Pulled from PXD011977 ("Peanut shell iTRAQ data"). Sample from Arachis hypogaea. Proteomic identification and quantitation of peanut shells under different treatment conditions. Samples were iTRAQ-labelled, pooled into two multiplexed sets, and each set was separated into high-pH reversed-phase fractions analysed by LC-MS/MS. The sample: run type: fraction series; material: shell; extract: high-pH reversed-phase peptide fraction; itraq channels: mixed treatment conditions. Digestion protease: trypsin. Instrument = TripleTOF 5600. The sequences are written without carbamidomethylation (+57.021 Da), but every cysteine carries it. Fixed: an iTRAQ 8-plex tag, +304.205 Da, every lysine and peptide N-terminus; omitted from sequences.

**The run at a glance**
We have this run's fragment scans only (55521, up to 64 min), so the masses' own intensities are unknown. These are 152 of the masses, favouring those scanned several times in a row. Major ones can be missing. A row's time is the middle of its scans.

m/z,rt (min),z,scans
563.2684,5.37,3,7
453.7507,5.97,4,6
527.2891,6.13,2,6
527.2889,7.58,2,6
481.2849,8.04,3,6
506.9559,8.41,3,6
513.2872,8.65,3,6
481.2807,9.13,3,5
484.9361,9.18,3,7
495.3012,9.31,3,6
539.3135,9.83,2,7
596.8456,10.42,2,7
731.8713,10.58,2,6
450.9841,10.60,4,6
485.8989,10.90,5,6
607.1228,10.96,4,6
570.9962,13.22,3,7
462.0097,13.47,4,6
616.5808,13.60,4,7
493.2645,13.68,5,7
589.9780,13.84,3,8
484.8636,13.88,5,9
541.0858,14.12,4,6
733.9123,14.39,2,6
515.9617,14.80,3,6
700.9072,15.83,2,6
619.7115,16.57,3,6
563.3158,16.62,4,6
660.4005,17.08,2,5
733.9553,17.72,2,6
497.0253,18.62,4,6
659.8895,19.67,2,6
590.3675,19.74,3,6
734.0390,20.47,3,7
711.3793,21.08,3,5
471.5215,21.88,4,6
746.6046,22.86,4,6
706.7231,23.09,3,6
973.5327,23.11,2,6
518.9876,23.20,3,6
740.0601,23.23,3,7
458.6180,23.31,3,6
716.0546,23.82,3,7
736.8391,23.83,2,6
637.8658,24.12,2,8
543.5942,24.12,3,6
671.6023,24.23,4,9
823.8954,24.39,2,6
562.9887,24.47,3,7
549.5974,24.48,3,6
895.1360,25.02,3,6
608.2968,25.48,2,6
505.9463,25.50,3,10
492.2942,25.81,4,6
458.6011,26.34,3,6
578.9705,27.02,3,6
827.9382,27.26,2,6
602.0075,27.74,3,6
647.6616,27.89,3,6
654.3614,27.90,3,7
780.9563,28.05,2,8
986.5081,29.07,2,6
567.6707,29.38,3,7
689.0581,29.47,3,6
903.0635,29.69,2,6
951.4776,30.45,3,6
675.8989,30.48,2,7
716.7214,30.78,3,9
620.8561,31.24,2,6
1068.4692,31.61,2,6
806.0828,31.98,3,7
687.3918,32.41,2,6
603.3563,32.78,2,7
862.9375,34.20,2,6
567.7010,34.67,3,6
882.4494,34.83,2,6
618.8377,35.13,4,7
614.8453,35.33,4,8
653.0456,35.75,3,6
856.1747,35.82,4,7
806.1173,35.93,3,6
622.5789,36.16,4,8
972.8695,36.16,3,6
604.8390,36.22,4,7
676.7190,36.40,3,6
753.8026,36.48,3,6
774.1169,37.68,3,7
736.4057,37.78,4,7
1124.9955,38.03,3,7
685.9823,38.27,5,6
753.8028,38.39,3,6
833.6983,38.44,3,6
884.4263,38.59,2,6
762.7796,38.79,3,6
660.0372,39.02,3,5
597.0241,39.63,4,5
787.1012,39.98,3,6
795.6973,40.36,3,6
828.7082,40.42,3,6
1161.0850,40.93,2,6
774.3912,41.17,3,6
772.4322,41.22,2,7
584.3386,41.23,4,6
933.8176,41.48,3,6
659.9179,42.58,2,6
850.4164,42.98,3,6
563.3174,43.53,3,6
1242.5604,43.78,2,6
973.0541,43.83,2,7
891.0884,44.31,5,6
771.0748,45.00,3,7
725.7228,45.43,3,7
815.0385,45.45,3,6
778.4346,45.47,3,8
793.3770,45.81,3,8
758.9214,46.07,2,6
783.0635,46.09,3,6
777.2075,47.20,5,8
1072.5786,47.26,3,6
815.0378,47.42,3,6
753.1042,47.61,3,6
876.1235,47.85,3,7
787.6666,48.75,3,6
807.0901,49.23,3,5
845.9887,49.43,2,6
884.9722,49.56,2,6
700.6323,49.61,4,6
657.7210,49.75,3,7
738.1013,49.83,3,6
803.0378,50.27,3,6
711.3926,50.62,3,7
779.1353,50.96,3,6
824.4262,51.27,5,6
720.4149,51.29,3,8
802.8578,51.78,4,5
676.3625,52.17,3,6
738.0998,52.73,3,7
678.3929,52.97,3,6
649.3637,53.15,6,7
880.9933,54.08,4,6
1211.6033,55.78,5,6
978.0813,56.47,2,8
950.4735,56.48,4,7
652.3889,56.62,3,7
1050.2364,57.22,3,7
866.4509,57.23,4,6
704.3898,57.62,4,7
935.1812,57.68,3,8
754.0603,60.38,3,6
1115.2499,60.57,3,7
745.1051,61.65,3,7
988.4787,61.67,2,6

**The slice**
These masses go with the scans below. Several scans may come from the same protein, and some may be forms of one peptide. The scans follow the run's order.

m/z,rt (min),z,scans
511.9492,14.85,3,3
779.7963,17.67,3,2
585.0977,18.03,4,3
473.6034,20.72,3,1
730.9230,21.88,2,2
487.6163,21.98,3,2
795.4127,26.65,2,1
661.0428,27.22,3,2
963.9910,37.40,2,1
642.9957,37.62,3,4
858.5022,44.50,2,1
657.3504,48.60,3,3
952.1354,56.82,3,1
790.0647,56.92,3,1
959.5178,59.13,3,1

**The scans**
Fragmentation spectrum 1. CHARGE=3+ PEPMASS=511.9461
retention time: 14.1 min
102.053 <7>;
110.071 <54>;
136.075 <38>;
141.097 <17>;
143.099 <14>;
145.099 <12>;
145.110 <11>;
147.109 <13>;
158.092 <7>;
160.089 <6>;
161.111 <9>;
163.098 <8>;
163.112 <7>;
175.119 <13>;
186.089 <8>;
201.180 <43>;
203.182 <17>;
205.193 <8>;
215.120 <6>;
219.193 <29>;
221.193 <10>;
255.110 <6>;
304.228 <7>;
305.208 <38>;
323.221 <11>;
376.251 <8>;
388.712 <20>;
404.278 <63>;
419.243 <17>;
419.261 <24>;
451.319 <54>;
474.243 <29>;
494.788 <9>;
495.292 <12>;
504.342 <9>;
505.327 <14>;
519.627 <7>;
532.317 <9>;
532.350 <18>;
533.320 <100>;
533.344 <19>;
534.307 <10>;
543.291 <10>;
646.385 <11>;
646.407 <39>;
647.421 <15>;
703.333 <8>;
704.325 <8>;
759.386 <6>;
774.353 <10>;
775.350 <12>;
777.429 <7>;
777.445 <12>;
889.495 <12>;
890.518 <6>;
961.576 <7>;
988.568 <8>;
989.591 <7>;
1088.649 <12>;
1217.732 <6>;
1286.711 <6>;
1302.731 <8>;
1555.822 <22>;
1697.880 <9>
Ranked matches:
1. LDAGDIVSFHR (25%)
2. other (75%)
From: TF-B3 domain-containing protein (Ahy_A06g027743, A0A445CPL7), if the peptide is right
Fragment assignments: 110.071 = immonium H; 158.092 = y1-NH3; 175.119 = y1; 505.327 = a2; 533.320 = b2; 889.495 = b6; 988.568 = b7

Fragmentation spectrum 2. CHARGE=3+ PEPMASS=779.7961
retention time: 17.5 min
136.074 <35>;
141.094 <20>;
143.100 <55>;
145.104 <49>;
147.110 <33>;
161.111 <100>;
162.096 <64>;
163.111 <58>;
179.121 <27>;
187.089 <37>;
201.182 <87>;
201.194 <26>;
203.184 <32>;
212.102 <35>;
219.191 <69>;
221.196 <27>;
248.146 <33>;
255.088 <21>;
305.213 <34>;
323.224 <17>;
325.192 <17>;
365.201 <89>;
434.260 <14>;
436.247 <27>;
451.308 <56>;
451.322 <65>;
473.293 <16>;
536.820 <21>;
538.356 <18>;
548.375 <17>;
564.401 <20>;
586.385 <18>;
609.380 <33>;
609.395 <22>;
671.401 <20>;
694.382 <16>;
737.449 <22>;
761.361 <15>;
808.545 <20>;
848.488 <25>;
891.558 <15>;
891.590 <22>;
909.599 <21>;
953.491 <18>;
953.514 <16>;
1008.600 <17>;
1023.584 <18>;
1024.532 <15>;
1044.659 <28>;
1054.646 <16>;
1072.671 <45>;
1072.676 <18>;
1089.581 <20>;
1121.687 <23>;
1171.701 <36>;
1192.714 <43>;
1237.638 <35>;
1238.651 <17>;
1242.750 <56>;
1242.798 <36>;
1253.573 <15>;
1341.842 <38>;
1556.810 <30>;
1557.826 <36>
Ranked matches:
1. KATYVAVMQQASK (99%)
From: Aminopeptidase (Ahy_A08g038721, A0A445BU74)
Fragment assignments: 136.074 = immonium Y; 305.213 = tag ion; 451.322 = y1; 538.356 = y2; 609.380 = y3; 737.449 = y4; 808.545 = b2; 848.488 = y5-NH3; 891.590 = b3-H2O; 909.599 = b3; 1054.646 = b4-H2O; 1072.671 = b4; 1242.750 = b6; 1341.842 = b7

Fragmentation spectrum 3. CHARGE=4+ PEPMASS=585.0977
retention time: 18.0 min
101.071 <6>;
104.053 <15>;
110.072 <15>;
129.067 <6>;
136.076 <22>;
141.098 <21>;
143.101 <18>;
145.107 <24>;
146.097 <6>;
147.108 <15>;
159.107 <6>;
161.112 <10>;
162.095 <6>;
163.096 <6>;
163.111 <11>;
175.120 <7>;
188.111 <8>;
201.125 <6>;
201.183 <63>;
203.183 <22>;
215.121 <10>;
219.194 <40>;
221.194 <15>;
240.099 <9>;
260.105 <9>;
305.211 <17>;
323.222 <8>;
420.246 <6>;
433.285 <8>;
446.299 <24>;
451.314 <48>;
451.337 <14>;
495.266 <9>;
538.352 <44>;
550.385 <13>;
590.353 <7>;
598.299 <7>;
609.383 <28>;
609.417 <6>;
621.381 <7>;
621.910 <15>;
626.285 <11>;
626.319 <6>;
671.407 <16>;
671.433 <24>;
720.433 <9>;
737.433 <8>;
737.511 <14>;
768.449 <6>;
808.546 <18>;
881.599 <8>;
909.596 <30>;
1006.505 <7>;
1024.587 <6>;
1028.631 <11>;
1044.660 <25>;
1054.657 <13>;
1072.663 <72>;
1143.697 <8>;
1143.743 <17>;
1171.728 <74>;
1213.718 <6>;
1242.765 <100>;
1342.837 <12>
Same neutral mass as scan 2, in a different charge state. Recurring here: that scan's b2, b3, b4, b6, y1, y2, y3 and y4.
Ranked matches:
1. KATYVAVMQQASK (99%)
From: Aminopeptidase (Ahy_A08g038721, A0A445BU74)
Fragment assignments: 101.071 = immonium Q; 104.053 = immonium M; 136.076 = immonium Y; 260.105 = internal MQ; 305.211 = tag ion; 446.299 = b3-H2O 2+; 451.314 = y1; 538.352 = y2; 609.383 = y3; 671.433 = b7 2+; 720.433 = y4-NH3; 737.433 = y4; 737.511 = b1; 808.546 = b2; 881.599 = a3; 909.596 = b3; 1044.660 = a4; 1054.657 = b4-H2O; 1072.663 = b4; 1171.728 = b5; 1242.765 = b6

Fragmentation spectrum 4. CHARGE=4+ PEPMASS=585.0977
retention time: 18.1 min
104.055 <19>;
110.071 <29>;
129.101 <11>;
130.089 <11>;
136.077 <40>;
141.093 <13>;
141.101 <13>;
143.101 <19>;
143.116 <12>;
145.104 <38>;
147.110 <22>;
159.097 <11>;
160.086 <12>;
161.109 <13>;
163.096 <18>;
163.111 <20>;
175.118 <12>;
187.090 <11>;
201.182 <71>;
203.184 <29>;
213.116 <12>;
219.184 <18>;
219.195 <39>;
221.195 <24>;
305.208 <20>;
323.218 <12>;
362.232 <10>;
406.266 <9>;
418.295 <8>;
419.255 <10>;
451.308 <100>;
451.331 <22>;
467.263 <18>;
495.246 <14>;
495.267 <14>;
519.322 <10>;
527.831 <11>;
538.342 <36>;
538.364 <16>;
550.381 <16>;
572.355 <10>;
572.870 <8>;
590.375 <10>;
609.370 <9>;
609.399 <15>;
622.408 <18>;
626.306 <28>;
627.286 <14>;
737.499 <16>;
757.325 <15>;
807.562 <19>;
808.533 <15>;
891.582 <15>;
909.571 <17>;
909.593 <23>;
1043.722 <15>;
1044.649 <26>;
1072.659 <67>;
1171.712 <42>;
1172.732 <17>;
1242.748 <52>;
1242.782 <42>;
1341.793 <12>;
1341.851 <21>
Same precursor as scan 3 and at about the same time. Recurring here: scan 3's b1, b3, b4, b5, b6 and y2.
Ranked matches:
1. KATYVAVMQQASK (99%)
From: Aminopeptidase (Ahy_A08g038721, A0A445BU74)
Fragment assignments: 104.055 = immonium M; 136.077 = immonium Y; 527.831 = b4-H2O 2+; 538.342 = y2; 609.399 = y3; 737.499 = b1; 891.582 = b3-H2O; 909.593 = b3; 1072.659 = b4; 1171.712 = b5; 1242.782 = b6; 1341.851 = b7

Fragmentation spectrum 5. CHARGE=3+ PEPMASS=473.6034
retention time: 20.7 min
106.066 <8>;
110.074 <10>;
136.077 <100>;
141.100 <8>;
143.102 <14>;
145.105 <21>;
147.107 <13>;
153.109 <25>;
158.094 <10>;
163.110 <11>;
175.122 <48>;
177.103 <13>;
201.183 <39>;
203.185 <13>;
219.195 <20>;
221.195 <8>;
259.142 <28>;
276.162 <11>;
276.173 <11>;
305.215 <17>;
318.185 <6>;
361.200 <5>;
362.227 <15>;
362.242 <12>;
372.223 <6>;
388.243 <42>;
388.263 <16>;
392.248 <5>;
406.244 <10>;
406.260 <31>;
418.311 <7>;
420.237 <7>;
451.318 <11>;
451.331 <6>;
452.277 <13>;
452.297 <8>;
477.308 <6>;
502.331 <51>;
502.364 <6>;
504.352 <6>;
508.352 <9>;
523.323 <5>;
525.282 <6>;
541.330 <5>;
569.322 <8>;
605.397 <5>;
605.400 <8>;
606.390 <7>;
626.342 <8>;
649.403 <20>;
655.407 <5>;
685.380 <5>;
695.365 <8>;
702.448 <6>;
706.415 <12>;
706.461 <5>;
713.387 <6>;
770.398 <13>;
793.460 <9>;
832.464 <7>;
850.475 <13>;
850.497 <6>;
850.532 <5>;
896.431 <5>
Ranked matches:
1. TYGSGFLITR (99%)
From: Aminopeptidase (Ahy_A08g038721, A0A445BU74)
Fragment assignments: 136.077 = immonium Y; 158.094 = y1-NH3; 175.122 = y1; 259.142 = y2-NH3; 276.162 = y2; 305.215 = tag ion; 372.223 = y3-NH3; 406.260 = b1; 502.331 = y4; 541.330 = a2; 569.322 = b2; 626.342 = b3; 649.403 = y5; 685.380 = a4; 695.365 = b4-H2O; 706.415 = y6; 713.387 = b4; 770.398 = b5; 793.460 = y7; 832.464 = y8-H2O; 850.475 = y8

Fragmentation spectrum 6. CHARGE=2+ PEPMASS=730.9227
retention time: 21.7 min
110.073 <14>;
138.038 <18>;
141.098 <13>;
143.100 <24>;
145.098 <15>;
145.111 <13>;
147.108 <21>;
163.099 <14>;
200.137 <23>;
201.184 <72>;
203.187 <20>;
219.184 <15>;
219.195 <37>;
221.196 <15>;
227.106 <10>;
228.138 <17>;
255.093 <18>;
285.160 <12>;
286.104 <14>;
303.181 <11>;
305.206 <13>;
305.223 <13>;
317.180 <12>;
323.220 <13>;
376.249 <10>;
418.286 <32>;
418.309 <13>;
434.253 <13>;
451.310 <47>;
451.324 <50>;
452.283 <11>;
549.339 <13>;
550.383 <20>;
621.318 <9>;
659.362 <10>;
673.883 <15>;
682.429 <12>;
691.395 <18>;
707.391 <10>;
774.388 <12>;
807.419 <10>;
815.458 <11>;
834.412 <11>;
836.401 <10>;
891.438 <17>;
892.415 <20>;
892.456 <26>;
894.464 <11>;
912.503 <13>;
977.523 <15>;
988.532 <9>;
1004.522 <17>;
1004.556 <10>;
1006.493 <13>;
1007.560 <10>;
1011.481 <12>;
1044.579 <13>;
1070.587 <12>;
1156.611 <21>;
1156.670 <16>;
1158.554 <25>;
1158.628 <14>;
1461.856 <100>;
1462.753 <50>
Ranked matches:
1. LMSSWTK (75%)
2. MISQM[Oxidation]VK (10%)
3. other (15%)
From: Aminopeptidase (Ahy_A08g038721, A0A445BU74), if the peptide is right
Fragment assignments under the best match: 451.324 = y1; 549.339 = b2; 912.503 = y5

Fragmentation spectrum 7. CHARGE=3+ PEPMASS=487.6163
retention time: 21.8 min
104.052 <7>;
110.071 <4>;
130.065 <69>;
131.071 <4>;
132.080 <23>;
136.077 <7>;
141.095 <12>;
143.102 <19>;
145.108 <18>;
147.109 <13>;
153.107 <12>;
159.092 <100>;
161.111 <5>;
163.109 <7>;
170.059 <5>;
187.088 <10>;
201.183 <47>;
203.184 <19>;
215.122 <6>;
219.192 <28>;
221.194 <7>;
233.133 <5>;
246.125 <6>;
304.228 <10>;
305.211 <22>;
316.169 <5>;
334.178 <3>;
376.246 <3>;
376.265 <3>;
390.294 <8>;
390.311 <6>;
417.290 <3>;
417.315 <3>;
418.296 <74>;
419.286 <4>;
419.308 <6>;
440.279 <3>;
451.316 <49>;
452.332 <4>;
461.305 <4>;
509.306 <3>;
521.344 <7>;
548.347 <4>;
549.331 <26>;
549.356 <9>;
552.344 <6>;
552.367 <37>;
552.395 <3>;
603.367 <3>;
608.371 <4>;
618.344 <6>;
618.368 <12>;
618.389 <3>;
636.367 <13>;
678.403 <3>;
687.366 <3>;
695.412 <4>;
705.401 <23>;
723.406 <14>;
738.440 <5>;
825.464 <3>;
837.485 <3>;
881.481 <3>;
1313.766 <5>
Ranked matches:
1. LMSSWTK (99%)
From: Aminopeptidase (Ahy_A08g038721, A0A445BU74)
Fragment assignments: 104.052 = immonium M; 159.092 = immonium W; 305.211 = tag ion; 390.294 = a1; 418.296 = b1; 451.316 = y1; 521.344 = a2; 549.331 = b2; 552.367 = y2; 608.371 = a3; 618.368 = b3-H2O; 636.367 = b3; 705.401 = b4-H2O; 723.406 = b4; 738.440 = y3; 825.464 = y4

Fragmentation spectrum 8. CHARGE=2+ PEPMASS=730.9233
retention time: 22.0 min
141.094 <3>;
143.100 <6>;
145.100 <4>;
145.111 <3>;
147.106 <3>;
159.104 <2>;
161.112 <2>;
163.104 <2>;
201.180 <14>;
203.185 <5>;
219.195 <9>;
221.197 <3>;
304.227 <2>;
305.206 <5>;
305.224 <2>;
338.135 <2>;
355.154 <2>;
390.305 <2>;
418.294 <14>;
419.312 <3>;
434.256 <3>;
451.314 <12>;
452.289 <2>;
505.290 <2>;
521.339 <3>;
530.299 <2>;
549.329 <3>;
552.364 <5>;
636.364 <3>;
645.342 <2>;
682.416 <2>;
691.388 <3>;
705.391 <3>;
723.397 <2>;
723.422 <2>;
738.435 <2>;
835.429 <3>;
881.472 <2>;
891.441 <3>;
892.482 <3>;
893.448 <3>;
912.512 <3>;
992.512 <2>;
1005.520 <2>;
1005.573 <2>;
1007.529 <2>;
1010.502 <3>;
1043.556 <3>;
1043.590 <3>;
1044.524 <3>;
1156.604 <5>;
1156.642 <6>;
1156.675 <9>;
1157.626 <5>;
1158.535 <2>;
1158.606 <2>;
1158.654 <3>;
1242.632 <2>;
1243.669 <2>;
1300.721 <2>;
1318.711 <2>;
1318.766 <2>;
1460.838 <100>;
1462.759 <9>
The same neutral mass as scan 7, in a different charge state and at about the same time. The peaks in common include scan 7's b1, b2, b3, b4, y1, y2 and y3.
Ranked matches:
1. LMSSWTK (99%)
From: Aminopeptidase (Ahy_A08g038721, A0A445BU74)
Fragment assignments: 390.305 = a1; 418.294 = b1; 451.314 = y1; 521.339 = a2; 549.329 = b2; 552.364 = y2; 636.364 = b3; 705.391 = b4-H2O; 723.397 = b4; 738.435 = y3; 912.512 = y5; 992.512 = b6-H2O; 1043.556 = y6; 1460.838 = p

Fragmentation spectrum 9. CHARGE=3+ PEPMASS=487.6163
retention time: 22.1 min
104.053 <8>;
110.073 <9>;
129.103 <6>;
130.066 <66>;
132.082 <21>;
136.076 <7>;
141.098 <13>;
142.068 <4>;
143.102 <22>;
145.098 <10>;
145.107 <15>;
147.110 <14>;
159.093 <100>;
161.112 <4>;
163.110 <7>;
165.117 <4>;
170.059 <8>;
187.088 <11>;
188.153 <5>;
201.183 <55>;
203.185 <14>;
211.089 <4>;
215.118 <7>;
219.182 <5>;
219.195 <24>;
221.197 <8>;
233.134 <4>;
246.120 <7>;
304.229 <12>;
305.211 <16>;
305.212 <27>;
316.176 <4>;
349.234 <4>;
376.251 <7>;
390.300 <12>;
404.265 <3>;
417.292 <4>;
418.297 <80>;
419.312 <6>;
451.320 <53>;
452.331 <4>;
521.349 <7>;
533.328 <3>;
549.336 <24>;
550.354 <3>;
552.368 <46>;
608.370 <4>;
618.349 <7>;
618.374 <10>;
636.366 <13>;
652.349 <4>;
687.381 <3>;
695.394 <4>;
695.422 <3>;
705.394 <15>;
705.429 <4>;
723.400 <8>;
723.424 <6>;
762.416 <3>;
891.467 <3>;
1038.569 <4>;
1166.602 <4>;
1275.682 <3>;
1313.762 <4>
The same precursor as scan 7 and at about the same time. Recurring here: that scan's b1, b2, b3, b4, y1 and y2.
Ranked matches:
1. LMSSWTK (99%)
From: Aminopeptidase (Ahy_A08g038721, A0A445BU74)
Fragment assignments: 104.053 = immonium M; 159.093 = immonium W; 305.212 = tag ion; 390.300 = a1; 418.297 = b1; 451.320 = y1; 521.349 = a2; 549.336 = b2; 552.368 = y2; 608.370 = a3; 618.349 = b3-H2O; 636.366 = b3; 705.394 = b4-H2O; 723.400 = b4; 891.467 = b5-H2O

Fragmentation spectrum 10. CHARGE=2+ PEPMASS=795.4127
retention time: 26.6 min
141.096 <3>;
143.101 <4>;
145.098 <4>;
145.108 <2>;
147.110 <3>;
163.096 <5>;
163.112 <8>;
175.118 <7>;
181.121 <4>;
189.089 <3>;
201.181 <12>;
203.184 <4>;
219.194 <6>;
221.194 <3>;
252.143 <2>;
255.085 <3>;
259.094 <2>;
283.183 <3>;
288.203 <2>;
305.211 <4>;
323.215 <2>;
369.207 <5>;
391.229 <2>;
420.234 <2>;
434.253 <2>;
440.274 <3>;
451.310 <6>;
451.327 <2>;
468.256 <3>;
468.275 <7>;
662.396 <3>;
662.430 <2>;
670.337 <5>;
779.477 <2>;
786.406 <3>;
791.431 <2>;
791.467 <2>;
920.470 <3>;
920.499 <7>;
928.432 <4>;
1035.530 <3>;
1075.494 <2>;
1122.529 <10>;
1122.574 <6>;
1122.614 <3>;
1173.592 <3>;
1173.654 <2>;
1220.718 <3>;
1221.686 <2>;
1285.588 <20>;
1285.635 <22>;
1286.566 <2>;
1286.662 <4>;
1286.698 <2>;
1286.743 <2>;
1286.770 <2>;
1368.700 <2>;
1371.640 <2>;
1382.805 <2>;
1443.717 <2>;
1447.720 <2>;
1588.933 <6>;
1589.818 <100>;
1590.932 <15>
Ranked matches:
1. YSDEEFLNIR (99%)
From: Uncharacterized protein (Ahy_Scaffold6g108229, A0A444WPY3)
Fragment assignments: 175.118 = y1; 288.203 = y2; 305.211 = tag ion; 440.274 = a1; 468.275 = b1; 662.396 = y5; 670.337 = b3; 786.406 = p-H2O 2+; 791.431 = y6; 920.470 = y7; 928.432 = b5; 1035.530 = y8; 1075.494 = b6; 1122.529 = y9; 1285.588 = b8-NH3; 1589.818 = p

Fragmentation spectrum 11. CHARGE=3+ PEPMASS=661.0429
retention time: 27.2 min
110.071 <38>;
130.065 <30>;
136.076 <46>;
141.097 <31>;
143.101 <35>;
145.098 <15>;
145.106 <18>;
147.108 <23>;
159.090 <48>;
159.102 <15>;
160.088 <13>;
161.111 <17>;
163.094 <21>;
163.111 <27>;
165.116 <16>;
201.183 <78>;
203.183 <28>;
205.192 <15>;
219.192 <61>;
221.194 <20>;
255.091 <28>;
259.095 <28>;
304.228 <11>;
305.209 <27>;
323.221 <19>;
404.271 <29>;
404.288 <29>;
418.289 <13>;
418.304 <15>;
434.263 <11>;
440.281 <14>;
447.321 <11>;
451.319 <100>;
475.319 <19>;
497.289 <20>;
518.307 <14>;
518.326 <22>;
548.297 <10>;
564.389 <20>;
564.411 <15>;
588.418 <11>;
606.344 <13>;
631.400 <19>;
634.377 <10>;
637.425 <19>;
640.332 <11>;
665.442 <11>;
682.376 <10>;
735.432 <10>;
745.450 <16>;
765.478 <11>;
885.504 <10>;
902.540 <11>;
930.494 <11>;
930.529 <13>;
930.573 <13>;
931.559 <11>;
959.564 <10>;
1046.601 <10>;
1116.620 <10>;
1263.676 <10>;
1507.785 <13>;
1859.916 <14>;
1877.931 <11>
Ranked matches:
1. VNINANWVESVK (90%)
From: Aminopeptidase (Ahy_A08g038721, A0A445BU74) (or a close relative)
Fragment assignments: 159.090 = immonium W; 404.288 = b1; 451.319 = y1; 518.326 = b2; 631.400 = b3; 637.425 = y3; 745.450 = b4; 902.540 = a6; 930.529 = b6; 1116.620 = b7

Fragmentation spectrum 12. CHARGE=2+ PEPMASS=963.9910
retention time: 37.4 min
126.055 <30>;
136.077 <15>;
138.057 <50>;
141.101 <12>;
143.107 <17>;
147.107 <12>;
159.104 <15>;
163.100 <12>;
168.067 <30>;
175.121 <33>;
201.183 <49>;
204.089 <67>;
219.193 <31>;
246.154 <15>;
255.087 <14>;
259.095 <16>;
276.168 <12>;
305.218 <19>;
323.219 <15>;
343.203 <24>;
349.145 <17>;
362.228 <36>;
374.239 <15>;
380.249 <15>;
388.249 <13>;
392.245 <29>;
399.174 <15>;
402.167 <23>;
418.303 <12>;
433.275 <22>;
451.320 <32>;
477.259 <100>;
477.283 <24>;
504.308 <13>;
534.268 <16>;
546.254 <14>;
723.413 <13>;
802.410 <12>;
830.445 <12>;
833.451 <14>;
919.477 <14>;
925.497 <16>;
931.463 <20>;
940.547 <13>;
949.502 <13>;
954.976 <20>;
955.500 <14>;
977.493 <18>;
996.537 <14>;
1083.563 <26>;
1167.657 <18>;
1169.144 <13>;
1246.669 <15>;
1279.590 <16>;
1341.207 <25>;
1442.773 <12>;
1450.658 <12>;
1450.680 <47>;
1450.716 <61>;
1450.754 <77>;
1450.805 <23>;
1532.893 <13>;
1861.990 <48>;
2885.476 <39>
Ranked matches:
1. GNGFYSYNAFIAAAR with an M+1 precursor (60%)
2. other (40%)
From: chitinase (Ahy_A01g003889, A0A445EU47), if the peptide is right
Fragment assignments: 136.077 = immonium Y; 175.121 = y1; 246.154 = y2; 362.228 = b1; 833.451 = y8; 954.976 = p-NH3 2+; 996.537 = y9; 1083.563 = y10; 1450.716 = y13

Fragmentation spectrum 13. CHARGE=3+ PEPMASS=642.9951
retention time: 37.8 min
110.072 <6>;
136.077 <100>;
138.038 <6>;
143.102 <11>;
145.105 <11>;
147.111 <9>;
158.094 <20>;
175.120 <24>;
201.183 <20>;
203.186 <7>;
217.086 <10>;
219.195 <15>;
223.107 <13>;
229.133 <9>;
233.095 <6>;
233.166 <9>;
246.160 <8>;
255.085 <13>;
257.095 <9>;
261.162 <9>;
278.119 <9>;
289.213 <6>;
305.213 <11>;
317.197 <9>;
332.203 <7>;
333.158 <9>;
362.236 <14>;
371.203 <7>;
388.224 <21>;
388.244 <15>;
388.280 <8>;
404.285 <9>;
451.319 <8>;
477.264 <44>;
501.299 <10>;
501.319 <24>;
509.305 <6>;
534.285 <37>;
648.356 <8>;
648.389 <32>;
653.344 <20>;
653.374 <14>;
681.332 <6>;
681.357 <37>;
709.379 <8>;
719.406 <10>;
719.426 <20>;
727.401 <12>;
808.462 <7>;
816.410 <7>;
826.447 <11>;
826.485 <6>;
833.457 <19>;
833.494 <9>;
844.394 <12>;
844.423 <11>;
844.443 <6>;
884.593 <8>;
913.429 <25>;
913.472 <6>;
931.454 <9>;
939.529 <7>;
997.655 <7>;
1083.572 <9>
Ranked matches:
1. GNGFYSYNAFIAAAR with an M+1 precursor (45%)
2. GNGFYSYDAFIAAAR (45%)
From: chitinase (Ahy_A01g003889, A0A445EU47), if the peptide is right
Fragment assignments under the best match: 136.077 = immonium Y; 158.094 = y1-NH3; 175.120 = y1; 229.133 = y2-NH3; 246.160 = y2; 305.213 = tag ion; 317.197 = y3; 333.158 = internal NAF; 362.236 = b1; 371.203 = y4-NH3; 388.224 = y4; 501.319 = y5; 648.389 = y6; 719.426 = y7; 833.457 = y8; 913.429 = b6-NH3; 1083.572 = y10

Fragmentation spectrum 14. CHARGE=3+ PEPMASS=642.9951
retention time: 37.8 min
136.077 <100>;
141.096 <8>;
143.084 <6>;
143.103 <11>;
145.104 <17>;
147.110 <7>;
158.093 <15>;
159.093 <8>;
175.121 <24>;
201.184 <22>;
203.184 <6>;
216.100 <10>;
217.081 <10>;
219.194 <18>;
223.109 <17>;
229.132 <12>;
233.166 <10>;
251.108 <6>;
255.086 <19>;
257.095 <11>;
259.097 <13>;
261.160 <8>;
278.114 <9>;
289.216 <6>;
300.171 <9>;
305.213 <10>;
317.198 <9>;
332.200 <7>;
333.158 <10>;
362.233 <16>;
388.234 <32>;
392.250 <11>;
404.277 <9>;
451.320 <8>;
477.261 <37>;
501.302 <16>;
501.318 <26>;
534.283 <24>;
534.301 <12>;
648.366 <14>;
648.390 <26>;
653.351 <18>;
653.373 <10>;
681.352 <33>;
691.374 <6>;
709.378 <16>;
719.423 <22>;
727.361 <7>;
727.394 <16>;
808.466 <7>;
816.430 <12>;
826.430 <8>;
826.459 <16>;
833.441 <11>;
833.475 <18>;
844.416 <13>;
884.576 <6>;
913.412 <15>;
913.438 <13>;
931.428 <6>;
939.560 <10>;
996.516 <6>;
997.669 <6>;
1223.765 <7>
Ranked matches:
1. GNGFYSYDAFIAAAR (75%)
2. GNGFYSYNAFIAAAR with an M+1 precursor (25%)
From: chitinase (Ahy_A01g003895, A0A445EUM4), if the peptide is right
Fragment assignments under the best match: 136.077 = immonium Y; 158.093 = y1-NH3; 175.121 = y1; 229.132 = y2-NH3; 300.171 = y3-NH3; 317.198 = y3; 332.200 = internal AFI; 362.233 = b1; 388.234 = y4; 501.318 = y5; 648.390 = y6; 719.423 = y7; 913.438 = b6-NH3

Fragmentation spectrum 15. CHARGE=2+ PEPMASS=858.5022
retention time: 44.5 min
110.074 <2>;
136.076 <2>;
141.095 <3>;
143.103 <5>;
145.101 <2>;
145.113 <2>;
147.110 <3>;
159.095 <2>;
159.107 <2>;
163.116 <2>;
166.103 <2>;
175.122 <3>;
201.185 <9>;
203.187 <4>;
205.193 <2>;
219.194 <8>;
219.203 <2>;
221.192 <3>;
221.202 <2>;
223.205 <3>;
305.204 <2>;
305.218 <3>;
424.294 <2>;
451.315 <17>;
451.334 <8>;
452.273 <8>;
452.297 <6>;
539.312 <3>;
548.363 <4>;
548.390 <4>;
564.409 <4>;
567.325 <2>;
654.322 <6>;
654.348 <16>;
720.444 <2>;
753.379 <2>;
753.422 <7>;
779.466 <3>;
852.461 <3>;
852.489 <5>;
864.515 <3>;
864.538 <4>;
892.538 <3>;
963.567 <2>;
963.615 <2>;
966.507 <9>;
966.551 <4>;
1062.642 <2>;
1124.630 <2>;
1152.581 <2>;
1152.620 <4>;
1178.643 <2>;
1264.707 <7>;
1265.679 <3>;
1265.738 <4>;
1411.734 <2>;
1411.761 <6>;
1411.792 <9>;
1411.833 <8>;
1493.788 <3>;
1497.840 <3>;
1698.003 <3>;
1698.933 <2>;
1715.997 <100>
Ranked matches:
1. FSDVVNWIK (99%)
From: RanBD1 domain-containing protein (Ahy_B05g079169, A0A444Z939)
Fragment assignments: 159.095 = immonium W; 424.294 = a1; 451.315 = y1; 452.273 = b1; 539.312 = b2; 564.409 = y2; 654.348 = b3; 753.422 = b4; 852.489 = b5; 864.515 = y4; 963.567 = y5; 966.507 = b6; 1062.642 = y6; 1152.581 = b7; 1264.707 = y8; 1265.679 = b8

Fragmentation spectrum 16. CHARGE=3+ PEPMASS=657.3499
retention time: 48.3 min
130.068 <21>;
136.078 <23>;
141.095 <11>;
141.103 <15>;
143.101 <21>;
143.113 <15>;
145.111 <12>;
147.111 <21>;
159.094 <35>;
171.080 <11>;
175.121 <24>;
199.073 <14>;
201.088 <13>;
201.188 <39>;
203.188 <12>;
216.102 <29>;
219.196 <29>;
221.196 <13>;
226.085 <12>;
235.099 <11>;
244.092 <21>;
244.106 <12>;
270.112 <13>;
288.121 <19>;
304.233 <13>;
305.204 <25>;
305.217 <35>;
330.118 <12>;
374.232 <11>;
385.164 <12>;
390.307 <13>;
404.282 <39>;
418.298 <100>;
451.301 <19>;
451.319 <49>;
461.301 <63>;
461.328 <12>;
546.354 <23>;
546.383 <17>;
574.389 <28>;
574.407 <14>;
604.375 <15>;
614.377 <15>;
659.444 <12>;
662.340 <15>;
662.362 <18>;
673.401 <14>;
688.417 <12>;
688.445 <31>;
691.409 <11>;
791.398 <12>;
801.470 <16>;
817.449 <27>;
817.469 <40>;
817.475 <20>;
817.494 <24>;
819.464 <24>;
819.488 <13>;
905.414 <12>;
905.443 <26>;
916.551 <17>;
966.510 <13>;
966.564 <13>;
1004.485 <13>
Ranked matches:
1. IWSQFVNESTEGLR (99%)
From: Aminopeptidase (Ahy_A08g038721, A0A445BU74)
Fragment assignments: 159.094 = immonium W; 175.121 = y1; 288.121 = internal TEG; 390.307 = a1; 418.298 = b1; 604.375 = b2; 662.340 = y6; 673.401 = b3-H2O; 691.409 = b3; 791.398 = y7; 801.470 = b4-H2O; 819.464 = b4; 905.443 = y8; 1004.485 = y9

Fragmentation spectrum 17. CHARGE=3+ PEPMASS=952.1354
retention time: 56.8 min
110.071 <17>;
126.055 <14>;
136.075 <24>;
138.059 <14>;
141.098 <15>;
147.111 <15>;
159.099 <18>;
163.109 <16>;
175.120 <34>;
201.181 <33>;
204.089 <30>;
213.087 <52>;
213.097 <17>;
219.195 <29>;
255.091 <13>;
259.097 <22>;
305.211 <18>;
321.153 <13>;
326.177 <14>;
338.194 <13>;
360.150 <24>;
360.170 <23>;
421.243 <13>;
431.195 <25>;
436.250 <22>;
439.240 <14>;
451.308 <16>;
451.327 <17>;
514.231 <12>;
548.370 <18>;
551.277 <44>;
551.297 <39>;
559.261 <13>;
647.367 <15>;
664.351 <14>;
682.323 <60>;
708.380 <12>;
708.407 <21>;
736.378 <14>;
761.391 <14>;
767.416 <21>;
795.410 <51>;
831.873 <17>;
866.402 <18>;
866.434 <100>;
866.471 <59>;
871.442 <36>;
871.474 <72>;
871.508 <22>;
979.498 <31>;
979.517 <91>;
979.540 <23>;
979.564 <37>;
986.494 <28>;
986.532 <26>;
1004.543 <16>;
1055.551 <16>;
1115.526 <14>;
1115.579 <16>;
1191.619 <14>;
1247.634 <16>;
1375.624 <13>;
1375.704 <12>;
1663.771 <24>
Ranked matches:
1. MDMIAIPDFAAGAMEN[Deamidated]YGLVTYR (99%)
From: Aminopeptidase (Ahy_A08g038721, A0A445BU74)
Fragment assignments: 136.075 = immonium Y; 175.120 = y1; 305.211 = tag ion; 321.153 = y2-NH3; 431.195 = internal DMIA; 436.250 = b1; 551.277 = b2; 682.323 = b3; 708.407 = y6; 795.410 = b4; 866.434 = b5; 871.474 = y7; 979.517 = b6; 986.494 = y8; 1115.526 = y9; 1191.619 = b8; 1663.771 = y15

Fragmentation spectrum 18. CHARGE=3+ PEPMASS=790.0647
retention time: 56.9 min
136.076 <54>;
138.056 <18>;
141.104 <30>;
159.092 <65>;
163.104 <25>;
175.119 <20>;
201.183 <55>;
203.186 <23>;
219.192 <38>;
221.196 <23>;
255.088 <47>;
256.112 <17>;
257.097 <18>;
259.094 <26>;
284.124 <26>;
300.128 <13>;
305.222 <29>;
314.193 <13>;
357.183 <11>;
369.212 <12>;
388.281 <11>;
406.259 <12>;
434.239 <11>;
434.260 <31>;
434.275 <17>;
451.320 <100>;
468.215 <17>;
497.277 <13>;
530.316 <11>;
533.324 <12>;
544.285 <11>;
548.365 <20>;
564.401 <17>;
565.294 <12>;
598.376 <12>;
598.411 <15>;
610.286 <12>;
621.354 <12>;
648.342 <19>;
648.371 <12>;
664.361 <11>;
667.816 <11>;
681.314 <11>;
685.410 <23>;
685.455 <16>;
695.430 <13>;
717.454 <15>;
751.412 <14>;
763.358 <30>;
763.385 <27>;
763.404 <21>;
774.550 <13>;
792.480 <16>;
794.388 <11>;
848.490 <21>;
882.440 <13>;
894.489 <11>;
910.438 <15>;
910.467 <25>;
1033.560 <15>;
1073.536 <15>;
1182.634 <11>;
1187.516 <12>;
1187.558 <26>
Ranked matches:
1. EVDDFYNFWYSFK (99%)
From: DnaJ homolog subfamily C member (Ahy_B04g069245, A0A444ZC28)
Fragment assignments: 136.076 = immonium Y; 159.092 = immonium W; 406.259 = a1; 434.260 = b1; 451.320 = y1; 533.324 = b2; 598.376 = y2; 648.342 = b3; 685.410 = y3; 763.385 = b4; 794.388 = y9-H2O 2+; 848.490 = y4; 910.438 = b5; 1187.558 = b7

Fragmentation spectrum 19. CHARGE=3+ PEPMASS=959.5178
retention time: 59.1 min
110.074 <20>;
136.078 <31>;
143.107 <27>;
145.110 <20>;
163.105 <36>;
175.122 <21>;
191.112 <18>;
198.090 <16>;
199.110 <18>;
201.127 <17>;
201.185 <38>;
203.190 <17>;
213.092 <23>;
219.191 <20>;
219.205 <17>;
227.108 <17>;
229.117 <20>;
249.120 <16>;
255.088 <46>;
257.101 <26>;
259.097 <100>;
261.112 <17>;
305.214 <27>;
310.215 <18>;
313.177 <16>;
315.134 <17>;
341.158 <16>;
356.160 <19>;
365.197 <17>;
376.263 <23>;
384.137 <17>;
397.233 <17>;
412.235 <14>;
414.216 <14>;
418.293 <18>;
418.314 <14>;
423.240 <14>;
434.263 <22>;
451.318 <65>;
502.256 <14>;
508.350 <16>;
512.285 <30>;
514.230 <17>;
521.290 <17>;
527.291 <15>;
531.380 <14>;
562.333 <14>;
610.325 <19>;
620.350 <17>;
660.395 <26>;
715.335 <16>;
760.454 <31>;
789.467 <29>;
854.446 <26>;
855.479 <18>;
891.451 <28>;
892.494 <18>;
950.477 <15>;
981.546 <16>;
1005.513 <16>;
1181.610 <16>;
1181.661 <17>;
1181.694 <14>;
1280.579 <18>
Ranked matches:
1. ESVYALAMNEVGTLLVSGGTEK (55%)
2. other (45%)
From: WD repeat-containing protein (DS421_19g654150, A0A6B9V990), if the peptide is right
Fragment assignments: 136.078 = immonium Y; 305.214 = tag ion; 434.263 = b1; 451.318 = y1; 521.290 = b2; 620.350 = b3; 854.446 = b5; 981.546 = y7

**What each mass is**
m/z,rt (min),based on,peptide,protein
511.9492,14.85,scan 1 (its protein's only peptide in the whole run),LDAGDIVSFHR (only a guess),"TF-B3 domain-containing protein (A0A445CPL7), if the peptide is right (rests on one peptide)"
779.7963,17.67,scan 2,KATYVAVMQQASK,Aminopeptidase (A0A445BU74)
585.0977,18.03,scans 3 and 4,KATYVAVMQQASK,Aminopeptidase (A0A445BU74)
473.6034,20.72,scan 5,TYGSGFLITR,Aminopeptidase (A0A445BU74)
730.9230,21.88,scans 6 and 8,LMSSWTK,Aminopeptidase (A0A445BU74)
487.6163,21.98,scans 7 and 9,LMSSWTK,Aminopeptidase (A0A445BU74)
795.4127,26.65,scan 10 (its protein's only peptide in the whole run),YSDEEFLNIR,Uncharacterized protein (A0A444WPY3) (rests on one peptide)
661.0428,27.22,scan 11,VNINANWVESVK,Aminopeptidase (A0A445BU74) (or a close relative)
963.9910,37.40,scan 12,GNGFYSYNAFIAAAR with an M+1 precursor (uncertain),"chitinase (A0A445EU47), if the peptide is right"
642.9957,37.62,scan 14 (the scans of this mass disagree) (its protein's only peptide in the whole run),GNGFYSYDAFIAAAR (uncertain),"chitinase (A0A445EUM4), if the peptide is right (rests on one peptide)"
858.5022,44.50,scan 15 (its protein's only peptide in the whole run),FSDVVNWIK,RanBD1 domain-containing protein (A0A444Z939) (rests on one peptide)
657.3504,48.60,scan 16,IWSQFVNESTEGLR,Aminopeptidase (A0A445BU74)
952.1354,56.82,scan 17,MDMIAIPDFAAGAMEN[Deamidated]YGLVTYR,Aminopeptidase (A0A445BU74)
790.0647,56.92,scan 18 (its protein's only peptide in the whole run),EVDDFYNFWYSFK,DnaJ homolog subfamily C member (A0A444ZC28) (rests on one peptide)
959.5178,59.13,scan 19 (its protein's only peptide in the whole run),ESVYALAMNEVGTLLVSGGTEK (uncertain),"WD repeat-containing protein (A0A6B9V990), if the peptide is right (rests on one peptide)"

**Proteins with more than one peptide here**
- Scans 2, 3, 4, 5, 7, 8, 9, 11, 16 and 17: 6 peptides of Aminopeptidase (Ahy_A08g038721, A0A445BU74). These scans cover residues 260-282, 350-363, 447-453, 703-715, 829-838 and 879-890 of its 907 residues. 1 of the peptides could also come from a close relative. Scan 6 may belong here too.